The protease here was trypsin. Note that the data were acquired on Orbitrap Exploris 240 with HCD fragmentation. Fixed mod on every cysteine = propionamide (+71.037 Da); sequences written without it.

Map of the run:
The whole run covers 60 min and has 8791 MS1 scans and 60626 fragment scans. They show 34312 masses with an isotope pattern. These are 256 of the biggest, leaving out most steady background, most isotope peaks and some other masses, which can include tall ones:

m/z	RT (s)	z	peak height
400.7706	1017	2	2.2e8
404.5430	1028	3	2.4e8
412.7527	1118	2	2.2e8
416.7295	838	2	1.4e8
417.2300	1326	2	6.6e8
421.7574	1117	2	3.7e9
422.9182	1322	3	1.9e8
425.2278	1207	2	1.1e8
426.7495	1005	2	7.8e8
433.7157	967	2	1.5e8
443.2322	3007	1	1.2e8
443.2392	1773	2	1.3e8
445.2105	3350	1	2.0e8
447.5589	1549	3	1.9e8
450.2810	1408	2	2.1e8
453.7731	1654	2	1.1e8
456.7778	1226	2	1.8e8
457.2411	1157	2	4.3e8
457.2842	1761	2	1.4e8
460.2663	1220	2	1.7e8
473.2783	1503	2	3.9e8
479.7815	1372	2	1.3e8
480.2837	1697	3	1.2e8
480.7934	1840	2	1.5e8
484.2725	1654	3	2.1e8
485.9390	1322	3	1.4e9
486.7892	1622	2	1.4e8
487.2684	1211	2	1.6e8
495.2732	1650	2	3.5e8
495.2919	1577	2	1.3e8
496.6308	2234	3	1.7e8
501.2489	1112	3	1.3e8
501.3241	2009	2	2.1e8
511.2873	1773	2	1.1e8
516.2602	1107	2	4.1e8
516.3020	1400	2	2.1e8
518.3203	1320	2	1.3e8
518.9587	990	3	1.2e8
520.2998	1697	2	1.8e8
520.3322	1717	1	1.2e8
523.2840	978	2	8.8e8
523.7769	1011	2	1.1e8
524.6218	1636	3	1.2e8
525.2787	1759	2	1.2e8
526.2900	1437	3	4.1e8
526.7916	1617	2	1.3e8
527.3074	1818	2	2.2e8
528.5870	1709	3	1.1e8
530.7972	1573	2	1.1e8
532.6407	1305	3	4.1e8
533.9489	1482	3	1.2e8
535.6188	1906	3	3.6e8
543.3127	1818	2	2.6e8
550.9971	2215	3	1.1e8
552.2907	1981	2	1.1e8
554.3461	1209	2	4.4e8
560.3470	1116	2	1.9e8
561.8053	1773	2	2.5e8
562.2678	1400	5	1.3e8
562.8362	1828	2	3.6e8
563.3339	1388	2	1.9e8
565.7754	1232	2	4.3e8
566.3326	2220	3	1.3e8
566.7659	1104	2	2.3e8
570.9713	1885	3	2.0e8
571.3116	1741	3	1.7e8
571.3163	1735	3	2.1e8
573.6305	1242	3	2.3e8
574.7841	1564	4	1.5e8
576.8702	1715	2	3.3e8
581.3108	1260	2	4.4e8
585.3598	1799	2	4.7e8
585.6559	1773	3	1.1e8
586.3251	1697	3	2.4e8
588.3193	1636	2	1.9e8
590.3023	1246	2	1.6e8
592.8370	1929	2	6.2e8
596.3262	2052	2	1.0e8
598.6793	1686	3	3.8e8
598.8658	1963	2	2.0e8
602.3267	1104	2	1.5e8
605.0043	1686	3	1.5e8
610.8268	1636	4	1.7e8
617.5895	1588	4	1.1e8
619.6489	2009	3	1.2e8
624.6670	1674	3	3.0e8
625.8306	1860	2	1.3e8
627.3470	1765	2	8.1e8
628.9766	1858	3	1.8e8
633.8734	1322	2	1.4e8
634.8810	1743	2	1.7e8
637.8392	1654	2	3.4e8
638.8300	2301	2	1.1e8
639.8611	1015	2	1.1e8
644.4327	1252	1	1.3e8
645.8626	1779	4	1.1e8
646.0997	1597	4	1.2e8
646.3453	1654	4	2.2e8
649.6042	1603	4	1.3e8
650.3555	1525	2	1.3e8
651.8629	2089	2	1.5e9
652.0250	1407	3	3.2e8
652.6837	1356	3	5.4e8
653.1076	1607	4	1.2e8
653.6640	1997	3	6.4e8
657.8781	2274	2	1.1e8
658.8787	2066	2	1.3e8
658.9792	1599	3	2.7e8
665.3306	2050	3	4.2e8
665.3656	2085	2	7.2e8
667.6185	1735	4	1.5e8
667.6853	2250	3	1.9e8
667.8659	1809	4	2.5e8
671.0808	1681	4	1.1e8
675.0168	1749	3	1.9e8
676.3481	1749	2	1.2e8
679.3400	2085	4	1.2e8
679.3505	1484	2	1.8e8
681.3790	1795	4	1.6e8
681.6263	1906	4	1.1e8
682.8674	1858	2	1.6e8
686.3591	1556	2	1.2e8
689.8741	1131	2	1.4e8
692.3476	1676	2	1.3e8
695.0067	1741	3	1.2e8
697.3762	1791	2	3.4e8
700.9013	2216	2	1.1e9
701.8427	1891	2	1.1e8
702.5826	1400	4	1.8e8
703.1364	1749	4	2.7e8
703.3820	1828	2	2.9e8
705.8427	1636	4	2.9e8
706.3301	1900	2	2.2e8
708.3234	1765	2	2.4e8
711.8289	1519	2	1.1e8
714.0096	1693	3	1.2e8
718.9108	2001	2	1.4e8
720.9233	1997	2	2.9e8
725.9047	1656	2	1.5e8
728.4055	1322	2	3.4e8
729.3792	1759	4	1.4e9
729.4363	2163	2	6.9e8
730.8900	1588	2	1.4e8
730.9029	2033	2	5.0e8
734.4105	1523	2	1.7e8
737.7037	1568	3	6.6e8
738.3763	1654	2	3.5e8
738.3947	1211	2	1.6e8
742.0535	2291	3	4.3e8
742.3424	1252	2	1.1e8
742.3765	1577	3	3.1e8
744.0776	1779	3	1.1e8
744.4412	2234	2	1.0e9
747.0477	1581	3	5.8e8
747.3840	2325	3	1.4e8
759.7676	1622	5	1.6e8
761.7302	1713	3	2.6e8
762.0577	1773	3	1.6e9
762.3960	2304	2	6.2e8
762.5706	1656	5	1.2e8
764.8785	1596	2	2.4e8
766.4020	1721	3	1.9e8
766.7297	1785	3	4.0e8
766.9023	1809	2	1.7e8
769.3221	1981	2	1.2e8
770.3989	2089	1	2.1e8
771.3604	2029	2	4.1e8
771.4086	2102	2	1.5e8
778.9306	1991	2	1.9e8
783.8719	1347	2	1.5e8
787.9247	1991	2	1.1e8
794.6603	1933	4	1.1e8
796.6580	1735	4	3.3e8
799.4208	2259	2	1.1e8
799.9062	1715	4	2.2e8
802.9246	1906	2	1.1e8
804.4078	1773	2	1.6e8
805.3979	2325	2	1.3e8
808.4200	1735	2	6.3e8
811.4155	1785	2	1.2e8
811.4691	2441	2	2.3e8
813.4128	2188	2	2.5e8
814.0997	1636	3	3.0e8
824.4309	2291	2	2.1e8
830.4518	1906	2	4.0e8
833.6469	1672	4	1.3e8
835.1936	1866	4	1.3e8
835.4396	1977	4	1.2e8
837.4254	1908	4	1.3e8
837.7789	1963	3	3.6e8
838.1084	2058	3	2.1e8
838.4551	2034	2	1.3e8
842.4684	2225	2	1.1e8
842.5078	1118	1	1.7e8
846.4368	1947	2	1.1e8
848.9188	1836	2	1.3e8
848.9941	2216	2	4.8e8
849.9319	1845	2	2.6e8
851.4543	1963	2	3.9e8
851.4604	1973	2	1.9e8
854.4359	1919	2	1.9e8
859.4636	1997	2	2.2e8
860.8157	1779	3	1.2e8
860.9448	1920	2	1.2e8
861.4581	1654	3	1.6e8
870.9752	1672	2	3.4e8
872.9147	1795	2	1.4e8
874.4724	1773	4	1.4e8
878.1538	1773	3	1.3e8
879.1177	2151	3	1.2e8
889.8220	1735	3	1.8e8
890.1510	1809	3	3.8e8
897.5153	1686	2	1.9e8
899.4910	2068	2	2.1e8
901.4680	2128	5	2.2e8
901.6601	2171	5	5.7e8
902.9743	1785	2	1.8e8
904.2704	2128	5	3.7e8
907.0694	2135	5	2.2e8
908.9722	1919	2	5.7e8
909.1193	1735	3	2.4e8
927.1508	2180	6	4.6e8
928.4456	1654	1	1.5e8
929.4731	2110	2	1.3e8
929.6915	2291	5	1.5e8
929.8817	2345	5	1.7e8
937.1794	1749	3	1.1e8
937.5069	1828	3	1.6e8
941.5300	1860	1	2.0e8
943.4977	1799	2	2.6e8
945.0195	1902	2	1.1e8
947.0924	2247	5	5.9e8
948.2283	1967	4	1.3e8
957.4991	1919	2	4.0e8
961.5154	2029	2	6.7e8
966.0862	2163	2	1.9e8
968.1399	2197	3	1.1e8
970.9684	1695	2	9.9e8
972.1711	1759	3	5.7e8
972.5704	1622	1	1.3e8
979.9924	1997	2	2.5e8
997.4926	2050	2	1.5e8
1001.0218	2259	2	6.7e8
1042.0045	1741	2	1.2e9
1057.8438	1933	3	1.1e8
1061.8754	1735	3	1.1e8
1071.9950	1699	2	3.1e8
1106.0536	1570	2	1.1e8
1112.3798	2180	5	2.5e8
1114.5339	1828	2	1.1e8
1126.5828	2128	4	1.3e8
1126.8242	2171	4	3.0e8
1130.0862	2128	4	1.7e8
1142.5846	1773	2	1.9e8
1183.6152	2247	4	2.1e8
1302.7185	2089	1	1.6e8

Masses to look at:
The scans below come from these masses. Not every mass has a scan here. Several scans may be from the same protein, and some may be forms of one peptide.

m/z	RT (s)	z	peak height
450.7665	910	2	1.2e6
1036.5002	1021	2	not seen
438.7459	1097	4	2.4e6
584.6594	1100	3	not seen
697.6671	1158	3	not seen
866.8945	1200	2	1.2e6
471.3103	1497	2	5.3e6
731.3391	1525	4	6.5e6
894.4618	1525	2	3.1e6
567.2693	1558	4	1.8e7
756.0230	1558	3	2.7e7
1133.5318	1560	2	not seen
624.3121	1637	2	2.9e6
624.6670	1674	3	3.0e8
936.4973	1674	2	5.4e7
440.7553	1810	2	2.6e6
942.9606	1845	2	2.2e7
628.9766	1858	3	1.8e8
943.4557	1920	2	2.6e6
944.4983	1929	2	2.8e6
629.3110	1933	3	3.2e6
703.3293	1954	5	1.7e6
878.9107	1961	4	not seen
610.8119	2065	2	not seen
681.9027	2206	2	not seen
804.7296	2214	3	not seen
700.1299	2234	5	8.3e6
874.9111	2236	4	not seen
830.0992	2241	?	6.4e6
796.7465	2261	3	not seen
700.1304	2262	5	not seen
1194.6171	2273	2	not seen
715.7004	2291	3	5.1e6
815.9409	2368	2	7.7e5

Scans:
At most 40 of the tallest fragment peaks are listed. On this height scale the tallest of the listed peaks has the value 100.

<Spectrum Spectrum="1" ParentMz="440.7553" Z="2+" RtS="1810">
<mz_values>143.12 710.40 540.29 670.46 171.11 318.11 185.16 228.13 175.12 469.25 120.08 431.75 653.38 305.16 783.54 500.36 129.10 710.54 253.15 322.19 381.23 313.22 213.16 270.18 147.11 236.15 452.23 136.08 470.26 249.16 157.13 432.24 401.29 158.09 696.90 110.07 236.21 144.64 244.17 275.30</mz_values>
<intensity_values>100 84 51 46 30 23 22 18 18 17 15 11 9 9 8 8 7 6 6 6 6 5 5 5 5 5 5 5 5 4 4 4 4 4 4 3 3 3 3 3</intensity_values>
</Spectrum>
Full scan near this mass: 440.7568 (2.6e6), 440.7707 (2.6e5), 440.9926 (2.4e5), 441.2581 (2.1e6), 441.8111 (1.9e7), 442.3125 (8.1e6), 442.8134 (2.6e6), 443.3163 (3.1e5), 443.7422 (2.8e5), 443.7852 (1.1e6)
Candidate: GLGLAFFR - 0.99
Annotation: y1 +R 175.12, y2 +F 322.19, y3 +F 469.25, y4 +A 540.29, y6 +GL 710.40, b2 +GL 171.11, b3 +G 228.13, y1-NH3 158.09, y2-NH3 305.16, y3-NH3 452.23, a2 143.12, parent-H2O++ 431.75, parent-NH3++ 432.24, Imm-F 120.08

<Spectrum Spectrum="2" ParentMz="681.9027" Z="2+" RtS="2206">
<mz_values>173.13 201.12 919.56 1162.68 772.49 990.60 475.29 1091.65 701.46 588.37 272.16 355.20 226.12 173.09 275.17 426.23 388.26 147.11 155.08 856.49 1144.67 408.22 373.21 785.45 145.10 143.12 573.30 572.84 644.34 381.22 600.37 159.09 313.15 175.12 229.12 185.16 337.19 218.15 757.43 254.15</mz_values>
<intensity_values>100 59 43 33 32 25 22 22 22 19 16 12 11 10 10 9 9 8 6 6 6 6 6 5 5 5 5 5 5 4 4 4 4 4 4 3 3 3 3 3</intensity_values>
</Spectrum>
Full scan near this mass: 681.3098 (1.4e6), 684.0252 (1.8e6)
Candidate: SIATAFALLSLGAK - 0.99
Annotation: y1 +K 147.11, y2 +A 218.15, y3 +G 275.17, y4 +L 388.26, y5 +S 475.29, y6 +L 588.37, y7 +L 701.46, y8 +A 772.49, y9 +F 919.56, y10 +A 990.60, y11 +T 1091.65, y12 +A 1162.68, b2 +SI 201.12, b3 +A 272.16, b4 +T 373.21, y12-H2O 1144.67, y12-H2O++ 572.84, b3-H2O 254.15, b4-H2O 355.20, b5-H2O 426.23, b6-H2O 573.30, b7-H2O 644.34, a2 173.13, int(AT-CO) 145.10, int(AT-H2O) 155.08, int(AT) 173.09

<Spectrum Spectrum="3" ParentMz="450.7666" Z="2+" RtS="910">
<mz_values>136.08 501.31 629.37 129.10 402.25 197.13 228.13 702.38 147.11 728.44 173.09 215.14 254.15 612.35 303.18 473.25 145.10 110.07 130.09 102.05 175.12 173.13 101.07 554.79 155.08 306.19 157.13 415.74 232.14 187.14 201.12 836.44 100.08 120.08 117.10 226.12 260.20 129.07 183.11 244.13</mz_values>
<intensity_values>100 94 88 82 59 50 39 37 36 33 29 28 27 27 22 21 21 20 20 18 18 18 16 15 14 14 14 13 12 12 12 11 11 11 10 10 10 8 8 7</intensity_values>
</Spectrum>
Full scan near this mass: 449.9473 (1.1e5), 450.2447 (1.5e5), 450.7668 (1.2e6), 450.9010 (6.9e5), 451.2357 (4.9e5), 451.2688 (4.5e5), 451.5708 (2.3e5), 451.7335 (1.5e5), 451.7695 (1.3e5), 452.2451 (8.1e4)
Candidate: ATVQVVAGR - 0.99
Annotation: y1 +R 175.12, y2 +G 232.14, y3 +A 303.18, y4 +V 402.25, y5 +V 501.31, y6 +Q 629.37, y7 +V 728.44, b2 +AT 173.09, y6-NH3 612.35, b2-H2O 155.08, b3-H2O 254.15, a2 145.10, int(AG) 129.07, int(TV-CO) 173.13, int(TV-H2O) 183.11, int(TV) 201.12, int(VQ) 228.13, Imm-Q 101.07

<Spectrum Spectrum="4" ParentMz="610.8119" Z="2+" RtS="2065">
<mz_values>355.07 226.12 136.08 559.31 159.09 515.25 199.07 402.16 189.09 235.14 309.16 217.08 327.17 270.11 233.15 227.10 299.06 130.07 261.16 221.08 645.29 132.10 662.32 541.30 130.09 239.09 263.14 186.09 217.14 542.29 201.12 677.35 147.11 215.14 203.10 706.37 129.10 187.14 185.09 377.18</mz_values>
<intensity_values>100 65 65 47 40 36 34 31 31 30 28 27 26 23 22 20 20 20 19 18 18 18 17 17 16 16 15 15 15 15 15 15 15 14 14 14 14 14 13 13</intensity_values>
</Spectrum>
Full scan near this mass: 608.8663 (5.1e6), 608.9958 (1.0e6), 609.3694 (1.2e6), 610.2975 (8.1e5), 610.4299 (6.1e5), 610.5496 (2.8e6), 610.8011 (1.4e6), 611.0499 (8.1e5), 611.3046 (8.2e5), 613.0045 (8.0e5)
Candidate: DTANLFPQTTL - 0.99
Annotation: y1 +L 132.10, y2 +T 233.15, y5 +PQT 559.31, y6 +F 706.37, b2 +DT 217.08, b4 +AN 402.16, b5 +L 515.25, b6 +F 662.32, y2-H2O 215.14, y5-H2O 541.30, y5-NH3 542.29, b2-H2O 199.07, b3-H2O 270.11, b6-NH3 645.29, a2 189.09, int(PQT-H2O) 309.16, int(PQT) 327.17

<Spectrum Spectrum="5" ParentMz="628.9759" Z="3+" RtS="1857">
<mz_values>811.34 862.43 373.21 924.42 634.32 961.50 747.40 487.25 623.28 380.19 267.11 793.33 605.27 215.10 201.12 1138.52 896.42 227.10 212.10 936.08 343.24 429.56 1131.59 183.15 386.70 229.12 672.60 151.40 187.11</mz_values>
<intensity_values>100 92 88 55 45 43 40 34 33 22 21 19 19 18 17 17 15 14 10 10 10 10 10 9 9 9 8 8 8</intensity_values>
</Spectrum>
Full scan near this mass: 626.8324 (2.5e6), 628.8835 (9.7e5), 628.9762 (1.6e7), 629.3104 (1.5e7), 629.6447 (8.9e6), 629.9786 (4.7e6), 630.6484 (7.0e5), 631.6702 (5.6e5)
Candidate: EHLQDMGLVDLFNPEK - 0.99
Annotation: y3 +PEK 373.21, y3++ 187.11, y4 +N 487.25, y5 +F 634.32, y6 +L 747.40, y7 +D 862.43, y8 +V 961.50, y10 +GL 1131.59, b2 +EH 267.11, b3 +L 380.19, b5 +QD 623.28, b7 +MG 811.34, b8 +L 924.42, b10 +VD 1138.52, b5-H2O 605.27, b7-H2O 793.33, int(DL-CO) 201.12, int(NP) 212.10, int(VD) 215.10, int(PE) 227.10, int(DL) 229.12

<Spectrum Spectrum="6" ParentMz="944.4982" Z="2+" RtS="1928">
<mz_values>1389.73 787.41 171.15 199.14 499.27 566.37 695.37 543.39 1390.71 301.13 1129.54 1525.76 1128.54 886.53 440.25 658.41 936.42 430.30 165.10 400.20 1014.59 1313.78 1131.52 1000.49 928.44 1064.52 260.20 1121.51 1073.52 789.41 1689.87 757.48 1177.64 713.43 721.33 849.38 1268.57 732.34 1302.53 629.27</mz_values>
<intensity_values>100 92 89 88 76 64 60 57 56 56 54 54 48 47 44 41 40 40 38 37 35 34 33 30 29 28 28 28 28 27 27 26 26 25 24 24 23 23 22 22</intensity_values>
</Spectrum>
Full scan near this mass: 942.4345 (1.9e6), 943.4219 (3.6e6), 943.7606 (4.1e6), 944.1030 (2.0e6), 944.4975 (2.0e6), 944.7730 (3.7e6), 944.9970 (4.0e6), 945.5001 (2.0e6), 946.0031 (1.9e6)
Candidate: VVFH[+15.9949]PDYQEVDIGLIK - 0.75
Annotation: y2 +IK 260.20, y4 +GL 430.30, y5 +I 543.39, y6 +D 658.41, y7 +V 757.48, y8 +E 886.53, y9 +Q 1014.59, y10 +Y 1177.64, y12 +PD 1389.73, y12++ 695.37, y14 +FH[+15.9949] 1689.87, b2 +VV 199.14, b4 +FH[+15.9949] 499.27, b9 1131.52, y13-NH3 1525.76, b12-NH3++ 721.33, a2 171.15, int(FH[+15.9949]) 301.13, int(VFH[+15.9949]) 400.20

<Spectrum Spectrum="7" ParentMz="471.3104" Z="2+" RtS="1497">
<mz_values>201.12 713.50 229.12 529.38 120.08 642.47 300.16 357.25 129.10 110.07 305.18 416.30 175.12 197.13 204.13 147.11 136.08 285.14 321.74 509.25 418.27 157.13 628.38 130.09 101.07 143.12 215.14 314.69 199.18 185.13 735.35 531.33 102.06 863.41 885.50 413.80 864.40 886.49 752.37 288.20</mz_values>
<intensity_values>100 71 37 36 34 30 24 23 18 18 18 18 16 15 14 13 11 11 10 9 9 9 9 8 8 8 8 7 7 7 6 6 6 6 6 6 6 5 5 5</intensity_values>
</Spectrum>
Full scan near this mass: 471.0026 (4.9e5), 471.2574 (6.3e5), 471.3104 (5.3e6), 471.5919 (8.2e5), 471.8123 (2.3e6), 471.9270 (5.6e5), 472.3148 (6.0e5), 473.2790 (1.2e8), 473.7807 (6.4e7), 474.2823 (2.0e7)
Candidate: DIALLKLR - 0.95
Annotation: y1 +R 175.12, y2 +L 288.20, y3 +K 416.30, y4 +L 529.38, y5 +L 642.47, y5++ 321.74, y6 +A 713.50, y6++ 357.25, y7++ +I 413.80, b2 +DI 229.12, b3 +A 300.16, a2 201.12, int(IA-CO) 157.13, int(IA) 185.13
Probable co-eluting peptide: QLFHPEQLITGK, 3+, precursor 470.93. Ions: y1 147.11, y2 204.13, y3 305.18, y4 418.27, b6 752.37, y8 885.50

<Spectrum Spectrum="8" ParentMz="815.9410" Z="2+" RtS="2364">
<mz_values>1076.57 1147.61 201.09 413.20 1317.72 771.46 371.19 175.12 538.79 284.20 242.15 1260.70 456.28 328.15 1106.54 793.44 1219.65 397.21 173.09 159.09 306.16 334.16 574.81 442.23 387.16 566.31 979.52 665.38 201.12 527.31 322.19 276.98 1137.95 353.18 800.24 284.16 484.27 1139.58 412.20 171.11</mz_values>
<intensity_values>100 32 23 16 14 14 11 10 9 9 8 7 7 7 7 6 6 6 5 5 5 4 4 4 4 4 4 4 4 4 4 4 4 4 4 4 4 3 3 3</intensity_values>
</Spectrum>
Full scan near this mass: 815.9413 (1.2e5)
Candidate: AELGLAPWQVMIFR - 0.99
Annotation: y1 +R 175.12, y2 +F 322.19, y4 +MI 566.31, y5 +V 665.38, y6 +Q 793.44, y7 +W 979.52, y8 +P 1076.57, y8++ 538.79, y9 +A 1147.61, y10 +L 1260.70, y11 +G 1317.72, b2 +AE 201.09, b4 +LG 371.19, b5 +L 484.27, b4-H2O 353.18, a2 173.09, a5 456.28, int(LG) 171.11, int(GLA) 242.15, int(LGL) 284.20, int(PWQ) 412.20, Imm-W 159.09

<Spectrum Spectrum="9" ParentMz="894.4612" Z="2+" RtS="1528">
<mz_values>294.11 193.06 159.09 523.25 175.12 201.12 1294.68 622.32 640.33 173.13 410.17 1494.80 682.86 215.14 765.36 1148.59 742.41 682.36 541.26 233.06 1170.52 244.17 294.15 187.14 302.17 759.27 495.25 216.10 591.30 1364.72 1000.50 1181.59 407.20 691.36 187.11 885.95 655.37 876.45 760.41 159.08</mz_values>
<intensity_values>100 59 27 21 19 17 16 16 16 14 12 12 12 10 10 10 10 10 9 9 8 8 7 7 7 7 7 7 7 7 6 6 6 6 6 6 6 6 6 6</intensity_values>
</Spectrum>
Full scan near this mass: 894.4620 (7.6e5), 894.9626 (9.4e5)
Candidate: ESGPGLVKPSQTLSLTC - 0.90
Annotation: y1 +C 193.06, y2 +T 294.11, y3 +L 407.20, y10 1148.59, b6 541.26, b7 +V 640.33, b12 1181.59, b12++ 591.30, b13 +L 1294.68, b14++ +S 691.36, b15 +L 1494.80, b5-H2O 410.17, b6-H2O 523.25, b7-H2O 622.32, b14-NH3 1364.72, b14-H2O++ 682.36, b14-NH3++ 682.86, parent-NH3++ 885.95, int(LS-CO) 173.13, int(TL-CO) 187.14, int(LS) 201.12, int(TL) 215.14, int(SQ) 216.10

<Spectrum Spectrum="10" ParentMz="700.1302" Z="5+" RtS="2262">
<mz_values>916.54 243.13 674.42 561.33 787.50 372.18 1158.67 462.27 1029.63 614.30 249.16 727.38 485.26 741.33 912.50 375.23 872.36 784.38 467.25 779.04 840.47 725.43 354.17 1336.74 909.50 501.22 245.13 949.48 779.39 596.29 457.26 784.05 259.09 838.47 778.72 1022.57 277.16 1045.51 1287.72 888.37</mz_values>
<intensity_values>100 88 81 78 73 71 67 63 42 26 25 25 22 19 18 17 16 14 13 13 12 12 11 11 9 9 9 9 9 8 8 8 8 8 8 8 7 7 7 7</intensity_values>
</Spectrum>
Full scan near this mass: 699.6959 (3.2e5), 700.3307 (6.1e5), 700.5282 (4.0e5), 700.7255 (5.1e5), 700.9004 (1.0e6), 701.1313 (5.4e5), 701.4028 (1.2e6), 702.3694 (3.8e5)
Candidate: HLNFNDM[+15.9949]FQPFFDMIHQAQQAMNLHLHR - 0.30; alternatively HLNFNDMFQPFFDMIHQAQQAM[+15.9949]NLHLHR - 0.15; alternatively HLNFNDMFQPFFDM[+15.9949]IHQAQQAMNLHLHR - 0.10
Too few site-determining ions to place the modification firmly.
Annotation (first sequence): y17++ 1045.51, y19+++ +PF 778.72, b6 741.33, b7 +M[+15.9949] 888.37
Probable co-eluting peptide: LEELELLVSSLR, 2+, precursor 700.90. Ions: b2 243.13, b3 372.18, y3 375.23, y4 462.27, b4 485.26, y5 561.33, b5 614.30, y6 674.42, b6 727.38, y7 787.50, b7 840.47, y8 916.54, y9 1029.63, y10 1158.67, y11 1287.72

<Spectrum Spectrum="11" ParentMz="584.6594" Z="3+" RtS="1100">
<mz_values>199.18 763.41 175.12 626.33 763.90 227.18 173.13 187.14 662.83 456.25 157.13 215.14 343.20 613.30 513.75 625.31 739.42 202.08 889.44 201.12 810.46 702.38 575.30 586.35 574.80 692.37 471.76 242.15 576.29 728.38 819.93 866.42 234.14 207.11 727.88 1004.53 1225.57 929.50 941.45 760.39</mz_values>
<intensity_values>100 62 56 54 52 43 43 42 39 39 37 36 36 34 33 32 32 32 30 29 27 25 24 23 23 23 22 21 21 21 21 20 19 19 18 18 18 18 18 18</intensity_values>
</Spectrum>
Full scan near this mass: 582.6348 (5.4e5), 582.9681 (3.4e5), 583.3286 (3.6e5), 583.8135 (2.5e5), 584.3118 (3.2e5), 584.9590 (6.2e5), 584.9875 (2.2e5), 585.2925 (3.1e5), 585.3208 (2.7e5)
Candidate: IIAAHELGHALGLGHSR - 0.99
Annotation: y1 +R 175.12, y6 626.33, y7 +L 739.42, y8 +A 810.46, y10 +GH 1004.53, y13++ +HEL 692.37, y14++ +A 727.88, y15++ +A 763.41, y16++ +I 819.93, b2 +II 227.18, b9++ 471.76, y9-H2O 929.50, a2 199.18, int(ALG) 242.15, y14++ isotope 728.38

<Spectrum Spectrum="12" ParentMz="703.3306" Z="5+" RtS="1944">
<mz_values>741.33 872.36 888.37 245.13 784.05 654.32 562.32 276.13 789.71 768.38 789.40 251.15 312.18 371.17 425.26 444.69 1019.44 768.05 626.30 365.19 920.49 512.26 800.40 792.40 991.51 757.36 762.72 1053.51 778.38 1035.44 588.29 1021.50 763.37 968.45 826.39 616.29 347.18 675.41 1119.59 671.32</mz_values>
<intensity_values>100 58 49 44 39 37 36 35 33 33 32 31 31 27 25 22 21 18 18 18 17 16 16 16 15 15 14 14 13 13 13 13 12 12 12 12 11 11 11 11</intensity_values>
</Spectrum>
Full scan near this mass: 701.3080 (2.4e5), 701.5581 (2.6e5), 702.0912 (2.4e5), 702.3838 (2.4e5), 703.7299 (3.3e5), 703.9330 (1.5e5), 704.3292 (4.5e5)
Candidate: HLNFNDM[+15.9949]FQPFFDM[+15.9949]IHQAQQAMNLHLHR - 0.98
Annotation: y2 +HR 312.18, y3 +L 425.26, y4 +H 562.32, y5 +L 675.41, y7 +MN 920.49, y9 +QA 1119.59, y13++ 792.40, y17++ 1053.51, y19+++ +PF 784.05, b2 +HL 251.15, b3 +N 365.19, b4 +F 512.26, b5 +N 626.30, b6 +D 741.33, b6++ 371.17, b7 +M[+15.9949] 888.37, b7++ 444.69, b8 +F 1035.44, b3-H2O 347.18, int(PF) 245.13, int(FQ) 276.13

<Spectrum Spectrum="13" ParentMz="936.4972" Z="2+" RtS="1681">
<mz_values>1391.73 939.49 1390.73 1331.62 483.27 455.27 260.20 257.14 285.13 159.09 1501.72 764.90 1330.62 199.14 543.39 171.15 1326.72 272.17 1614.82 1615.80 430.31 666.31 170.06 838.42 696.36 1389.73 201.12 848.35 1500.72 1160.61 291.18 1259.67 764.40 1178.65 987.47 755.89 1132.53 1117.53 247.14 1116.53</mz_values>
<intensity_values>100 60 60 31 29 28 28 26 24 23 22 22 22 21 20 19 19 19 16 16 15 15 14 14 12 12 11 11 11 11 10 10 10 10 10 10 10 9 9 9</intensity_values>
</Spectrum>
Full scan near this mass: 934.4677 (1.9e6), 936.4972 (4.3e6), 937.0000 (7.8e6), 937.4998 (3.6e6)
Candidate: VVFHPDYQEVDIGLIK - 0.90
Annotation: y2 +IK 260.20, y4 +GL 430.31, y5 +I 543.39, y12 1389.73, b2 +VV 199.14, b4 +FH 483.27, a2 171.15, a4 455.27

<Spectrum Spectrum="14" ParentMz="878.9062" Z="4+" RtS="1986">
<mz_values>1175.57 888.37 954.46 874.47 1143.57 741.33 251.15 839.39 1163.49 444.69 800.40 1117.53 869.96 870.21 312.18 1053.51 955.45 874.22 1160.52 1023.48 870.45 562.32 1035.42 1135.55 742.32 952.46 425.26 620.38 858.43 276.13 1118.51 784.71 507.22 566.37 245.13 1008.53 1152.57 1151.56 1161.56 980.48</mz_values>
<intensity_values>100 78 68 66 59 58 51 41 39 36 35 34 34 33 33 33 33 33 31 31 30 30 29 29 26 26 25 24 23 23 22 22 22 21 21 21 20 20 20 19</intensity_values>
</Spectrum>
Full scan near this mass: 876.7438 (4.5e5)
Same neutral mass as scan 12, at another charge. A modification may sit on another residue here, which would move the fragments between the two sites. Shared peaks include that scan's b6, b7, b7++, b8, y2, y3, y4 and y17++.
Candidate: HLNFNDM[+15.9949]FQPFFDMIHQAQQAM[+15.9949]NLHLHR - 0.85
Annotation: y2 +HR 312.18, y3 +L 425.26, y4 +H 562.32, y13++ 800.40, y17++ 1053.51, y19++ +PF 1175.57, b2 +HL 251.15, b6 741.33, b7 +M[+15.9949] 888.37, b7++ 444.69, b8 +F 1035.42, b9 +Q 1163.49, y18-NH3++ 1118.51, y19-CH4SO++ 1143.57, int(PF) 245.13, int(FQ) 276.13, int(PFFD) 507.22

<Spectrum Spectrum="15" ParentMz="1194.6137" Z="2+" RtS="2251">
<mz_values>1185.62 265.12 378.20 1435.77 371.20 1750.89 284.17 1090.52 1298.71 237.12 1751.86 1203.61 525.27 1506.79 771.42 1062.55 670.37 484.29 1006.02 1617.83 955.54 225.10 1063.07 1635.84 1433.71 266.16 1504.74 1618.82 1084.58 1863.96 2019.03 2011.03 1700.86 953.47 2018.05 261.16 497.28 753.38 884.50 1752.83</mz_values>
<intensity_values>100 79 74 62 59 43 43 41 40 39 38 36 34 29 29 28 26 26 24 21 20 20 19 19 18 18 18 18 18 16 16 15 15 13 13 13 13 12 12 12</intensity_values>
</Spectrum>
Candidate: TYIFIDEAHITEALTWLSHK - 0.99
Annotation: y2 +HK 284.17, y3 +S 371.20, y4 +L 484.29, y5 +W 670.37, y6 +T 771.42, y7 +L 884.50, y8 +A 955.54, y9 +E 1084.58, y10 +T 1185.62, y11 +I 1298.71, y12 +H 1435.77, y13 +A 1506.79, y14 +E 1635.84, y15 +D 1750.89, y16 +I 1863.96, y17 +F 2011.03, y17++ 1006.02, y18++ +I 1062.55, b2 +TY 265.12, b3 +I 378.20, b4 +F 525.27, b6 +ID 753.38, b8 +EA 953.47, b9 +H 1090.52, b10 +I 1203.61, b12 +TE 1433.71, b13 +A 1504.74, b14 +L 1617.83, b17 +TWL 2018.05, y2-H2O 266.16, y14-NH3 1618.82, b15-H2O 1700.86, a2 237.12, a4 497.28, int(SH) 225.10, int(IF) 261.16

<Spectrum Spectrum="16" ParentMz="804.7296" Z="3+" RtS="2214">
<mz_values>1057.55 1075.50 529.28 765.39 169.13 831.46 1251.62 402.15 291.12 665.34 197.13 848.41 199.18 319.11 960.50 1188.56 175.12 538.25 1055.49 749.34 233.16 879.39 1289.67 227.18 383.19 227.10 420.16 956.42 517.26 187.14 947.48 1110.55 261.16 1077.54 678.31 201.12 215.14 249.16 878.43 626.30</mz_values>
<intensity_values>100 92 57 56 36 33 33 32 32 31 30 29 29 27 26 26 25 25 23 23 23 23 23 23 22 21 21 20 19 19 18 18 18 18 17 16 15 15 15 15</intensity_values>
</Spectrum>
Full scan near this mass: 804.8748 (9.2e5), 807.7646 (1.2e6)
Candidate: EYHSSSVLDGLLYVVAADSTER picked at isotope +1 - 0.90
Annotation: y1 +R 175.12, y6 678.31, y7 +A 749.34, y8 +V 848.41, y9 +V 947.48, y10 +Y 1110.55, b11 1188.56

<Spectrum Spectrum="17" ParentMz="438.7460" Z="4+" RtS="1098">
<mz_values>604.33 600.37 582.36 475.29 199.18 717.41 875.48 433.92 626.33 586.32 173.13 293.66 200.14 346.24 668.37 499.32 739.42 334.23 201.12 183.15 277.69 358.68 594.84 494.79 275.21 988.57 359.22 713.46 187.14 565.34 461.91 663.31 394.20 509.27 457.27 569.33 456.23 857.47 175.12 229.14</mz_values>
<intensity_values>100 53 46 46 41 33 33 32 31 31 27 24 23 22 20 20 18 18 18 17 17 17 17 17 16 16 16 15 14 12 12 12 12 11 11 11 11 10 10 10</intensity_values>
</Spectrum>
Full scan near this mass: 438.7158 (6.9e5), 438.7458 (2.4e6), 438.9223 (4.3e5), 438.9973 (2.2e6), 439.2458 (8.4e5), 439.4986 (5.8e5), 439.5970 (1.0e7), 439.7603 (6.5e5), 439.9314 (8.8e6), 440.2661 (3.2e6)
Same neutral mass as scan 11, in a different charge state and at about the same time. The peaks in common include that scan's y1, y6 and y7.
Candidate: IIAAHELGHALGLGHSR - 0.90
Annotation: y1 +R 175.12, y4 +GHS 456.23, y6 +GL 626.33, y7 +L 739.42, y13+++ 461.91, y15+++ +AA 509.27, a2 199.18
Probable co-eluting peptide: KSLLGTLEEAKK, 3+, precursor 439.60. Ions: y2 275.21, y3 346.24, y4 475.29, b5 499.32, b6 600.37, y5 604.33, b7 713.46, y6 717.41, y8 875.48, y9 988.57

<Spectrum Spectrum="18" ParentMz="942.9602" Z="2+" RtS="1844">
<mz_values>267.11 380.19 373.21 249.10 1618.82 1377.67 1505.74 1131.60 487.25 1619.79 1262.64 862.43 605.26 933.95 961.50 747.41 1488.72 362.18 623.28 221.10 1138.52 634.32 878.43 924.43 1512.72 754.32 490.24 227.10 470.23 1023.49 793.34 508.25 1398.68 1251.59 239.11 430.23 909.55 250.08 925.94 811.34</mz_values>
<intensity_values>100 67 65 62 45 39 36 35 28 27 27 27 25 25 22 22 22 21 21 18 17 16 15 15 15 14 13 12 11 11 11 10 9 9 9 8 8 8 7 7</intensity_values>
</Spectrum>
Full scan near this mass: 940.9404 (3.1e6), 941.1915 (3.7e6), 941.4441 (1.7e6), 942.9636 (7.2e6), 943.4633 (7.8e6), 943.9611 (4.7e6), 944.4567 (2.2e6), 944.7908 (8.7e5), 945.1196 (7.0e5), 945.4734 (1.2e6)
Same neutral mass as scan 5, at another charge and at about the same time. The peaks in common include scan 5's b10, y3, y4, y5, y6, y7, y8 and y10.
Candidate: EHLQDMGLVDLFNPEK - 0.99
Annotation: y3 +PEK 373.21, y4 +N 487.25, y5 +F 634.32, y6 +L 747.41, y7 +D 862.43, y8 +V 961.50, y10 +GL 1131.60, y11 +M 1262.64, y12 +D 1377.67, y13 +Q 1505.74, y14 +L 1618.82, y15++ +H 878.43, b2 +EH 267.11, b3 +L 380.19, b4 +Q 508.25, b5 +D 623.28, b6 +M 754.32, b7 +G 811.34, b8 +L 924.43, b9 +V 1023.49, b10 +D 1138.52, b11 +L 1251.59, b12 +F 1398.68, b13 +N 1512.72, y4-NH3 470.23, y13-NH3 1488.72, b2-H2O 249.10, b3-H2O 362.18, b4-H2O 490.24, b5-H2O 605.26, b7-H2O 793.34, a2 239.11, parent-H2O++ 933.95, int(PE) 227.10

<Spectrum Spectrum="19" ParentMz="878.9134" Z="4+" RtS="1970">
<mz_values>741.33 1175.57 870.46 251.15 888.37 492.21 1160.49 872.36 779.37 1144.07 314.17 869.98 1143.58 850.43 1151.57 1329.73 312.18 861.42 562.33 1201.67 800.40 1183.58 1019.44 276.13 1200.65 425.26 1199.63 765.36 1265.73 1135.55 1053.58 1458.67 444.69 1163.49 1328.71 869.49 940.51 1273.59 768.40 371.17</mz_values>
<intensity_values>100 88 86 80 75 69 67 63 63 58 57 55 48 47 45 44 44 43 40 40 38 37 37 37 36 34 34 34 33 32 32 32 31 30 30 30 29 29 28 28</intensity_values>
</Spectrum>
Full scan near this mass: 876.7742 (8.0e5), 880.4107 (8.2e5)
The same neutral mass as scan 12, in a different charge state and at about the same time. A modification may sit on another residue here, which would move the fragments between the two sites. Recurring here: that scan's b2, b6, b6++, b7, b7++, y2, y3 and y4.
Candidate: HLNFNDM[+15.9949]FQPFFDMIHQAQQAM[+15.9949]NLHLHR - 0.80; alternatively HLNFNDMFQPFFDM[+15.9949]IHQAQQAM[+15.9949]NLHLHR - 0.05; alternatively HLNFNDM[+15.9949]FQPFFDM[+15.9949]IHQAQQAMNLHLHR - 0.05
Too few site-determining ions to place the modification firmly.
Annotation (first sequence): y2 +HR 312.18, y3 +L 425.26, y4 +H 562.33, y13++ 800.40, y19++ 1175.57, b2 +HL 251.15, b6 741.33, b6++ 371.17, b7 +M[+15.9949] 888.37, b7++ 444.69, b9 +FQ 1163.49, y10-CH4SO 1199.63, y13-CH4SO++ 768.40

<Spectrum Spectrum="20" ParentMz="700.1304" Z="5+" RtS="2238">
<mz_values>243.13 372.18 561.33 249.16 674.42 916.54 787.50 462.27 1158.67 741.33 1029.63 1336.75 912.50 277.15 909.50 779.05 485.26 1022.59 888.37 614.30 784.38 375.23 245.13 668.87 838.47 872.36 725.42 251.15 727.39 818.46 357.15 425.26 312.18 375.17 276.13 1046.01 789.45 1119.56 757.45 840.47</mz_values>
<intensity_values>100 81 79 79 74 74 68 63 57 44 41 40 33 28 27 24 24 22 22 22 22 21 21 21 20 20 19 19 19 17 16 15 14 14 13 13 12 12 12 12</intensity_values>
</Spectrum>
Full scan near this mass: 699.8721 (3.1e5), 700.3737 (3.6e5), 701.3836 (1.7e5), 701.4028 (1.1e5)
Candidate: HLNFNDM[+15.9949]FQPFFDMIHQAQQAMNLHLHR - 0.35; alternatively HLNFNDMFQPFFDMIHQAQQAM[+15.9949]NLHLHR - 0.10; alternatively HLNFNDMFQPFFDM[+15.9949]IHQAQQAMNLHLHR - 0.10
Too few site-determining ions to place the modification firmly.
Annotation (first sequence): y2 +HR 312.18, y3 +L 425.26, y6 +NLH 789.45, b2 +HL 251.15, b6 741.33, b7 +M[+15.9949] 888.37
Probable co-eluting peptide: LEELELLVSSLR, 2+, precursor 700.90. Ions: b2 243.13, b3 372.18, y3 375.23, y4 462.27, b4 485.26, y5 561.33, b5 614.30, y6 674.42, b6 727.39, y7 787.50, b7 840.47, y8 916.54, y9 1029.63, y10 1158.67

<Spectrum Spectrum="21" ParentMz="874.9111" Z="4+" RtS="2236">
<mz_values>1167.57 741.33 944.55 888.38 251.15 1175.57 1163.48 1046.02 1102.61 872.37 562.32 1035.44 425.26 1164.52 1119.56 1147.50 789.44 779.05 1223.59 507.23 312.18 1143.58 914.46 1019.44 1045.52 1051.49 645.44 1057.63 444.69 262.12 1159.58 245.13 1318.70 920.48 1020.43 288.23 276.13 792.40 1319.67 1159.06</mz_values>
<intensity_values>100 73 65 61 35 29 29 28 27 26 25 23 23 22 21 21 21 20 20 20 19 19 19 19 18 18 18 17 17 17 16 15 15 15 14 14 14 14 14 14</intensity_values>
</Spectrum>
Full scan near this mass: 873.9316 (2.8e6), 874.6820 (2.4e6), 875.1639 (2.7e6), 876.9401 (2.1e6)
Against scan 14, the neutral mass is about 15.98 Da lighter. Shared peaks include scan 14's b6, b7, b7++, b8, b9, y2, y3 and y4. Shifted by that mass, divided by the ion's charge: scan 14's y13++ to 792.40, y17++ to 1045.52, y19++ to 1167.57.
Candidate: HLNFNDM[+15.9949]FQPFFDMIHQAQQAMNLHLHR - 0.90; alternatively HLNFNDMFQPFFDM[+15.9949]IHQAQQAMNLHLHR - 0.10
Too few site-determining ions to place the modification firmly.
Annotation (first sequence): y2 +HR 312.18, y3 +L 425.26, y4 +H 562.32, y6 +NL 789.44, y7 +M 920.48, y9 +QA 1119.56, y11 +AQ 1318.70, y13++ +HQ 792.40, y15++ +MI 914.46, y17++ +FD 1045.52, y19++ +PF 1167.57, b2 +HL 251.15, b6 741.33, b7 +M[+15.9949] 888.38, b7++ 444.69, b8 +F 1035.44, b9 +Q 1163.48, y19-NH3++ 1159.06, int(PF) 245.13, int(NF) 262.12, int(FQ) 276.13, int(PFFD) 507.23, y17++ isotope 1046.02

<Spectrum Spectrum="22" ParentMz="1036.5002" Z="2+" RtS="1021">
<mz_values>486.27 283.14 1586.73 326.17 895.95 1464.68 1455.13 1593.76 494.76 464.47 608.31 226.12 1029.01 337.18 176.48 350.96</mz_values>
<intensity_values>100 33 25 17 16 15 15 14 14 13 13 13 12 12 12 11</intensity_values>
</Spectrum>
Candidate: D[-18.0106]GKPVESGFTTEEVQPQNK - 0.35
Annotation: y4 486.27, y13 1464.68, y14 +E 1593.76, b3 +D[-18.0106]GK 283.14, b6 +PVE 608.31, b15 1586.73, int(QP) 226.12, int(PVE) 326.17

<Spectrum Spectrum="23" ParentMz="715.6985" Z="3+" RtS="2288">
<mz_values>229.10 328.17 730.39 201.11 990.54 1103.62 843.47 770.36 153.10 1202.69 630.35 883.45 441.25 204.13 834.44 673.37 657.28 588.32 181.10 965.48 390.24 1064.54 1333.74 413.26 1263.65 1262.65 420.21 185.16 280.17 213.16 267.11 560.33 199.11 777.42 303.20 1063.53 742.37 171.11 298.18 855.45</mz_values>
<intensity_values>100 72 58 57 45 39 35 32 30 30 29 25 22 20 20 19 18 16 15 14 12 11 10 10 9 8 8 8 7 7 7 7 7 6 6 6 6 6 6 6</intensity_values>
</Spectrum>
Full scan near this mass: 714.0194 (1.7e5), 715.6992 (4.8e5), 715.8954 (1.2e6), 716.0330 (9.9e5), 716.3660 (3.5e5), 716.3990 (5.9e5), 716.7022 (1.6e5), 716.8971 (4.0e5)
Candidate: HEFGWILPTVMGFPLSEGK - 0.99
Annotation: y2 +GK 204.13, y4 +SE 420.21, y6 +PL 630.35, y7 +F 777.42, y8 +G 834.44, y9 +M 965.48, y10 +V 1064.54, y12 +PT 1262.65, b2 +HE 267.11, b5 +FGW 657.28, b6 +I 770.36, b7 +L 883.45, b9-H2O 1063.53, a6 742.37, a7 855.45, int(PTV-H2O) 280.17, int(PTV) 298.18, int(WIL) 413.26, y12 isotope 1263.65

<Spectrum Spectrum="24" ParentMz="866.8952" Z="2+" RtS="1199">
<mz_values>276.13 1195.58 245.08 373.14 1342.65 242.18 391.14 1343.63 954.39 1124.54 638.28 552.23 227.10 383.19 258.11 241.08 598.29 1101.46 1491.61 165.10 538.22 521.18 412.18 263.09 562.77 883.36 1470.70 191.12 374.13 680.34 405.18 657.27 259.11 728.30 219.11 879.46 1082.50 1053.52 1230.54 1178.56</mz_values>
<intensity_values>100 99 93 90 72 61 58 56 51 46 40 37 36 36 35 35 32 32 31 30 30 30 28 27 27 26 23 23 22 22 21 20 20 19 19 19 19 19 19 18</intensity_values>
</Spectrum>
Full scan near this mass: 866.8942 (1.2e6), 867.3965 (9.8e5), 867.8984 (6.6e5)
Candidate: LKPEPDAQCAAFQED - 0.99
Annotation: y2 +ED 263.09, y3 +Q 391.14, y4 +F 538.22, y13 1491.61, b2 +LK 242.18, b8 879.46, b9 +C 1053.52, b10 +A 1124.54, b10++ 562.77, b11 +A 1195.58, b11++ 598.29, b12 +F 1342.65, b13 +Q 1470.70, y2-H2O 245.08, y3-H2O 373.14, y3-NH3 374.13, y4-NH3 521.18, b11-NH3 1178.56, int(AF-CO) 191.12, int(AF) 219.11, int(PE) 227.10, int(QE) 258.11, int(FQ) 276.13, int(FQE) 405.18, int(PDAQ) 412.18, int(PEPDAQ) 638.28, int(PDAQCA) 657.27

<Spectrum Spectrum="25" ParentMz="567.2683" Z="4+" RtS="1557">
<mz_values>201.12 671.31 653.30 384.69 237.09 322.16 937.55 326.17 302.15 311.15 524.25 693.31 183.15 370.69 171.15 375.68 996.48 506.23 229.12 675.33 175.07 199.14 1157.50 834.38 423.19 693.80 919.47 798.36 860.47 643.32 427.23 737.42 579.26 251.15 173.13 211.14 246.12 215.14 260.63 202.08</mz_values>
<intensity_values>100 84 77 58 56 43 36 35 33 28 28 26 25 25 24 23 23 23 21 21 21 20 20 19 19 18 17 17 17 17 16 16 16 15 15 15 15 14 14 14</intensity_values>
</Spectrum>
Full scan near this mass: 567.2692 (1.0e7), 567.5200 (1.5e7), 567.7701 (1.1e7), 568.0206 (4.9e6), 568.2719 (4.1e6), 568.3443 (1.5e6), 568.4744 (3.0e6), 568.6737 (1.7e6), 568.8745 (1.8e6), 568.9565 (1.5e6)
Candidate: GDIHTFPLDLSNSAHHSLSSM - 0.85
Annotation: y2 +SM 237.09, y7 798.36, y11 1157.50, y11++ 579.26, y13++ +DL 693.31, b5 524.25, b6 +F 671.31, b7++ +P 384.69, b9 +LD 996.48, b5-H2O 506.23, b6-H2O 653.30, b7-H2O++ 375.68, a6 643.32, int(LS-CO) 173.13, int(SS) 175.07, int(PL-CO) 183.15, int(LS) 201.12, int(SN) 202.08, int(PL) 211.14, int(DI) 229.12, int(IH) 251.15, int(PLD) 326.17

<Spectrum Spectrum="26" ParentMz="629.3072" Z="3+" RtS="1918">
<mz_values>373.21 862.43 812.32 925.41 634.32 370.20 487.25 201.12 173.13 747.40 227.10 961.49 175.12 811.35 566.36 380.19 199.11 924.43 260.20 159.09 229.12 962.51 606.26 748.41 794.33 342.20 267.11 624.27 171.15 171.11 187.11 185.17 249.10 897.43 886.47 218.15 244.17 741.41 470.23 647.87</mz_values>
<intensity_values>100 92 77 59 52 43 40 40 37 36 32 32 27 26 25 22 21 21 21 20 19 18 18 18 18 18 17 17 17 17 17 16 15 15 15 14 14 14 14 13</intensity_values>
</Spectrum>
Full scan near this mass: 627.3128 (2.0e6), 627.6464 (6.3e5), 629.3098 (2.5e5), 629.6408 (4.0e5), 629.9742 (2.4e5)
Relative to scan 5, this peptide measures about 0.99 Da heavier. Shared peaks include that scan's b3, y3, y3++, y4, y5, y6, y7 and y8. Shifted by that mass: scan 5's b5 to 624.27, b7 to 812.32, b8 to 925.41.
Candidate: EHLQ[+0.9840]DMGLVDLFNPEK - 0.90
Annotation: y3 +PEK 373.21, y3++ 187.11, y4 +N 487.25, y5 +F 634.32, y6 +L 747.40, y7 +D 862.43, y8 +V 961.49, b2 +EH 267.11, b3 +L 380.19, b5 +Q[+0.9840]D 624.27, b7 +MG 812.32, b8 +L 925.41, y4-NH3 470.23, b2-H2O 249.10, b5-H2O 606.26, int(GL) 171.11, int(PE-CO) 199.11, int(DL-CO) 201.12, int(PE) 227.10, int(DL) 229.12

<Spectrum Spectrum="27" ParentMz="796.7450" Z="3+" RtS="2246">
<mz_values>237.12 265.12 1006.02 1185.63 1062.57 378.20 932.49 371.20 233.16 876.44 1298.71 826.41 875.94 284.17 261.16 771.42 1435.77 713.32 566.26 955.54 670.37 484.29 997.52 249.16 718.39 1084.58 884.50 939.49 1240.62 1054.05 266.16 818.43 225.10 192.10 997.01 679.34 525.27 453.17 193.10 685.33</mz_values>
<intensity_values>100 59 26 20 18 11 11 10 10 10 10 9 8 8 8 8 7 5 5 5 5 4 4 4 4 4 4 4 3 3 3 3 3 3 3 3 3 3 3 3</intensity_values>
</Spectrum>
The same neutral mass as scan 15, in a different charge state and at about the same time. The peaks in common include scan 15's y7, y8, y9, y10, y11, y12, y17++ and y18++.
Candidate: TYIFIDEAHITEALTWLSHK - 0.99
Annotation: y2 +HK 284.17, y3 +S 371.20, y4 +L 484.29, y5 +W 670.37, y6 +T 771.42, y7 +L 884.50, y8 +A 955.54, y9 +E 1084.58, y10 +T 1185.63, y11 +I 1298.71, y12 +H 1435.77, y12++ 718.39, y14++ +EA 818.43, y15++ +D 875.94, y16++ +I 932.49, y17++ +F 1006.02, y18++ +I 1062.57, b2 +TY 265.12, b3 +I 378.20, b4 +F 525.27, y2-H2O 266.16, y17-H2O++ 997.01, y18-NH3++ 1054.05, a2 237.12, int(SH) 225.10, int(IF-CO) 233.16, int(IF) 261.16, int(DEAH) 453.17, y15++ isotope 876.44, y17-H2O++ isotope 997.52

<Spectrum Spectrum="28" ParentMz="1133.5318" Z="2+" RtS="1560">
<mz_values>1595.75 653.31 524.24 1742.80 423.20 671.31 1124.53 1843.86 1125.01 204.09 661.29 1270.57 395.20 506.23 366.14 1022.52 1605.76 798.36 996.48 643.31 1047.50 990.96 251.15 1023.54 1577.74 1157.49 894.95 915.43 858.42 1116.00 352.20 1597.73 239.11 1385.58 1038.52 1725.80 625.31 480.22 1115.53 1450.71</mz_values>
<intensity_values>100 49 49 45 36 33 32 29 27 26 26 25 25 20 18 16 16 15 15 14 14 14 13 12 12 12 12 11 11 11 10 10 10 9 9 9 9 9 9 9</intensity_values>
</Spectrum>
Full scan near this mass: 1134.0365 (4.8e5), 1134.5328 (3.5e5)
Same neutral mass as scan 25, at another charge and at about the same time. The peaks in common include scan 25's b5, b6, b9, y7 and y11.
Candidate: GDIHTFPLDLSNSAHHSLSSM - 0.99
Annotation: y6 661.29, y7 +H 798.36, y11 1157.49, y12 +L 1270.57, y15 +PLD 1595.75, y17 +TF 1843.86, y18++ +H 990.96, y19++ +I 1047.50, b4 423.20, b5 +T 524.24, b6 +F 671.31, b9 +PLD 996.48, b15 1605.76, b16 +H 1742.80, b17++ +S 915.43, y15-H2O 1577.74, y19-H2O++ 1038.52, b5-H2O 506.23, b6-H2O 653.31, b14-H2O 1450.71, b16-NH3 1725.80, a4 395.20, parent-H2O++ 1124.53, parent-NH3++ 1125.01, int(HT) 239.11, int(IH) 251.15, int(IHT) 352.20

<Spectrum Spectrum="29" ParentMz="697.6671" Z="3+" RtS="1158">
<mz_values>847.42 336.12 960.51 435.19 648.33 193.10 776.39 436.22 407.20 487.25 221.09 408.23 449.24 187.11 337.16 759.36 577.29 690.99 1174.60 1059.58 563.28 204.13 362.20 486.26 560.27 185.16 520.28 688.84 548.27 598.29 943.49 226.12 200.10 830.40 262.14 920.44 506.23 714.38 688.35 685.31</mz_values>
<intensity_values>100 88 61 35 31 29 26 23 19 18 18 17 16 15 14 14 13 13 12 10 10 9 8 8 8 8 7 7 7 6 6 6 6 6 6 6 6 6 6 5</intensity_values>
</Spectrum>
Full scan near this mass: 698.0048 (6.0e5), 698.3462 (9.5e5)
Candidate: DGKPVESGFTTEEVQPQN[+0.9840]K - 0.50
Annotation: y2 +N[+0.9840]K 262.14, y4 +PQ 487.25, y6 +VQ 714.38, b11++ 560.27, y5-NH3 598.29

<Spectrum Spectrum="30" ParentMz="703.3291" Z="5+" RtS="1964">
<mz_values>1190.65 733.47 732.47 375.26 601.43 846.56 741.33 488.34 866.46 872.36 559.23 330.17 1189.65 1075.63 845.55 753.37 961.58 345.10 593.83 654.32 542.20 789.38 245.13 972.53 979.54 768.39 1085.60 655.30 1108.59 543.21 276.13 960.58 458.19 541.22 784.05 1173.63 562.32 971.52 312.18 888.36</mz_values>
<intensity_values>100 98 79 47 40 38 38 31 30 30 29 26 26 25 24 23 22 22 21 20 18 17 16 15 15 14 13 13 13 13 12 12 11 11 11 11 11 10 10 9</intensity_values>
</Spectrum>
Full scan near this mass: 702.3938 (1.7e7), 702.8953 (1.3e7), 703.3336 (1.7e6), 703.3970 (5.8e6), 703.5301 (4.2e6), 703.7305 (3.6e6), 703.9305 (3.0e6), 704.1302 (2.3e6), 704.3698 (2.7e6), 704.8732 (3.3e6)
Candidate: HLNFNDMFQPFFDM[+15.9949]IHQAQQAM[+15.9949]NLHLHR - 0.25; alternatively HLNFNDM[+15.9949]FQPFFDMIHQAQQAM[+15.9949]NLHLHR - 0.20; alternatively HLNFNDM[+15.9949]FQPFFDM[+15.9949]IHQAQQAMNLHLHR - 0.15
Too few site-determining ions to place the modification firmly.
Annotation (first sequence): y2 +HR 312.18, y4 +HL 562.32, y19+++ 789.38, b6 741.33, b7 +M 872.36

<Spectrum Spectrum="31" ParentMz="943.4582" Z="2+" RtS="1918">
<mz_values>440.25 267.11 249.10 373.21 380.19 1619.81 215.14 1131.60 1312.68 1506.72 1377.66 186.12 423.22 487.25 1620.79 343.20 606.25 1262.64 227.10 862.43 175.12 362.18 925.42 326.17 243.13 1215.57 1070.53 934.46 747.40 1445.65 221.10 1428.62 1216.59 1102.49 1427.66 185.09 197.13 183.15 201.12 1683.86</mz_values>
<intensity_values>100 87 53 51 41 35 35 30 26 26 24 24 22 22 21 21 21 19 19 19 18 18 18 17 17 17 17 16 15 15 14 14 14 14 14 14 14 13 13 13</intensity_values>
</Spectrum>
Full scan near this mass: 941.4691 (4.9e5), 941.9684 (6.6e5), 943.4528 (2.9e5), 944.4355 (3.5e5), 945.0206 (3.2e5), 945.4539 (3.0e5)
Same neutral mass as scan 26, at another charge and at about the same time. The peaks in common include scan 26's b2, b3, b8, y3, y4, y6 and y7.
Candidate: EHLQ[+0.9840]DMGLVDLFNPEK - 0.95
Annotation: y3 +PEK 373.21, y4 +N 487.25, y6 +LF 747.40, y7 +D 862.43, y10 +GLV 1131.60, y11 +M 1262.64, y12 +D 1377.66, y13 +Q[+0.9840] 1506.72, y14 +L 1619.81, b2 +EH 267.11, b3 +L 380.19, b8 925.42, b2-H2O 249.10, b3-H2O 362.18, b5-H2O 606.25, parent-H2O++ 934.46, int(LQ[+0.9840]-CO) 215.14, int(PE) 227.10, int(LQ[+0.9840]) 243.13

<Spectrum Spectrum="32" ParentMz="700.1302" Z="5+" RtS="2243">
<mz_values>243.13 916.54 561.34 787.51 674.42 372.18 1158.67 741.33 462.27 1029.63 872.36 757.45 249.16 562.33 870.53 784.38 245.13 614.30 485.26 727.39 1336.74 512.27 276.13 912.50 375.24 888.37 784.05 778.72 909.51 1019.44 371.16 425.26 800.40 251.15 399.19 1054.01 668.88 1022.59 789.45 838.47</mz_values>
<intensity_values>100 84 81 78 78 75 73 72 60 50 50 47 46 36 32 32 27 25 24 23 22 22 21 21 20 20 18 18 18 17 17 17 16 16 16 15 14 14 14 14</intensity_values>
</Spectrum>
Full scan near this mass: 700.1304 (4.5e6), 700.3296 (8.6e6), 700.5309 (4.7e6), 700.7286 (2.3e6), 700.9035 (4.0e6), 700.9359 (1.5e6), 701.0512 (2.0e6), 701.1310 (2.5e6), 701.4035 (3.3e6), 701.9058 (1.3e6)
Same neutral mass as scan 21, in a different charge state and at about the same time. A modification may sit on another residue here, which would move the fragments between the two sites. Recurring here: scan 21's b2, b6, y3, y4 and y6.
Candidate: HLNFNDMFQPFFDMIHQAQQAM[+15.9949]NLHLHR - 0.80; alternatively HLNFNDMFQPFFDM[+15.9949]IHQAQQAMNLHLHR - 0.05
Too few site-determining ions to place the modification firmly.
Annotation (first sequence): y3 +LHR 425.26, y4 +H 562.33, y6 +NL 789.45, y13++ 800.40, y19+++ 784.05, b2 +HL 251.15, b4 +NF 512.27, b6 +ND 741.33, b6++ 371.16, b7 +M 872.36, b8 +F 1019.44, y19+++ isotope 784.38
Probable co-eluting peptide: LEELELLVSSLR, 2+, precursor 700.90. Ions: b2 243.13, b3 372.18, y3 375.24, y4 462.27, b4 485.26, y5 561.34, b5 614.30, y6 674.42, b6 727.39, y7 787.51, y8 916.54, y9 1029.63, y10 1158.67

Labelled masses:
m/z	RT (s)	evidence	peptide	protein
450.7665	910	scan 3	ATVQVVAGR	-
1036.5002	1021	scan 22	D[-18.0106]GKPVESGFTTEEVQPQNK (only a guess)	-
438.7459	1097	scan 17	IIAAHELGHALGLGHSR	-
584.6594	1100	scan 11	IIAAHELGHALGLGHSR	-
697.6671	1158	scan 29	DGKPVESGFTTEEVQPQN[+0.9840]K (only a guess)	-
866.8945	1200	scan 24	LKPEPDAQCAAFQED	-
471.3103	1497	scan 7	DIALLKLR	-
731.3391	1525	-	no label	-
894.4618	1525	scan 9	ESGPGLVKPSQTLSLTC	-
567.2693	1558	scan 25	GDIHTFPLDLSNSAHHSLSSM	-
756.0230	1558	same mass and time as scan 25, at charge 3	GDIHTFPLDLSNSAHHSLSSM	-
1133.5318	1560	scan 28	GDIHTFPLDLSNSAHHSLSSM	-
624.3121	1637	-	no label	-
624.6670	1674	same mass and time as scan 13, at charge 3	VVFHPDYQEVDIGLIK	-
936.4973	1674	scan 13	VVFHPDYQEVDIGLIK	-
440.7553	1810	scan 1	GLGLAFFR	-
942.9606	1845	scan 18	EHLQDMGLVDLFNPEK	-
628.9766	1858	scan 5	EHLQDMGLVDLFNPEK	-
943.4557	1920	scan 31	EHLQ[+0.9840]DMGLVDLFNPEK	-
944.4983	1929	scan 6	VVFH[+15.9949]PDYQEVDIGLIK (uncertain)	-
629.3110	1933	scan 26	EHLQ[+0.9840]DMGLVDLFNPEK	-
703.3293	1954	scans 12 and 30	HLNFNDM[+15.9949]FQPFFDM[+15.9949]IHQAQQAMNLHLHR	-
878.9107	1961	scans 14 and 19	HLNFNDM[+15.9949]FQPFFDMIHQAQQAM[+15.9949]NLHLHR	-
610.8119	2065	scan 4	DTANLFPQTTL	-
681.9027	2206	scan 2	SIATAFALLSLGAK	-
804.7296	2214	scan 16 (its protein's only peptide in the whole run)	EYHSSSVLDGLLYVVAADSTER picked at isotope +1	Klhl21 (rests on one peptide)
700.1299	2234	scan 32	HLNFNDMFQPFFDMIHQAQQAM[+15.9949]NLHLHR (site uncertain)	-
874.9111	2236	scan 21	HLNFNDM[+15.9949]FQPFFDMIHQAQQAMNLHLHR (site uncertain)	-
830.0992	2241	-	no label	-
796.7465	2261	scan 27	TYIFIDEAHITEALTWLSHK	-
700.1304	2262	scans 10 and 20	HLNFNDM[+15.9949]FQPFFDMIHQAQQAMNLHLHR (only a guess)	-
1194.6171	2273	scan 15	TYIFIDEAHITEALTWLSHK	-
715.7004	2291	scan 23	HEFGWILPTVMGFPLSEGK	-
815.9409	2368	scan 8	AELGLAPWQVMIFR	-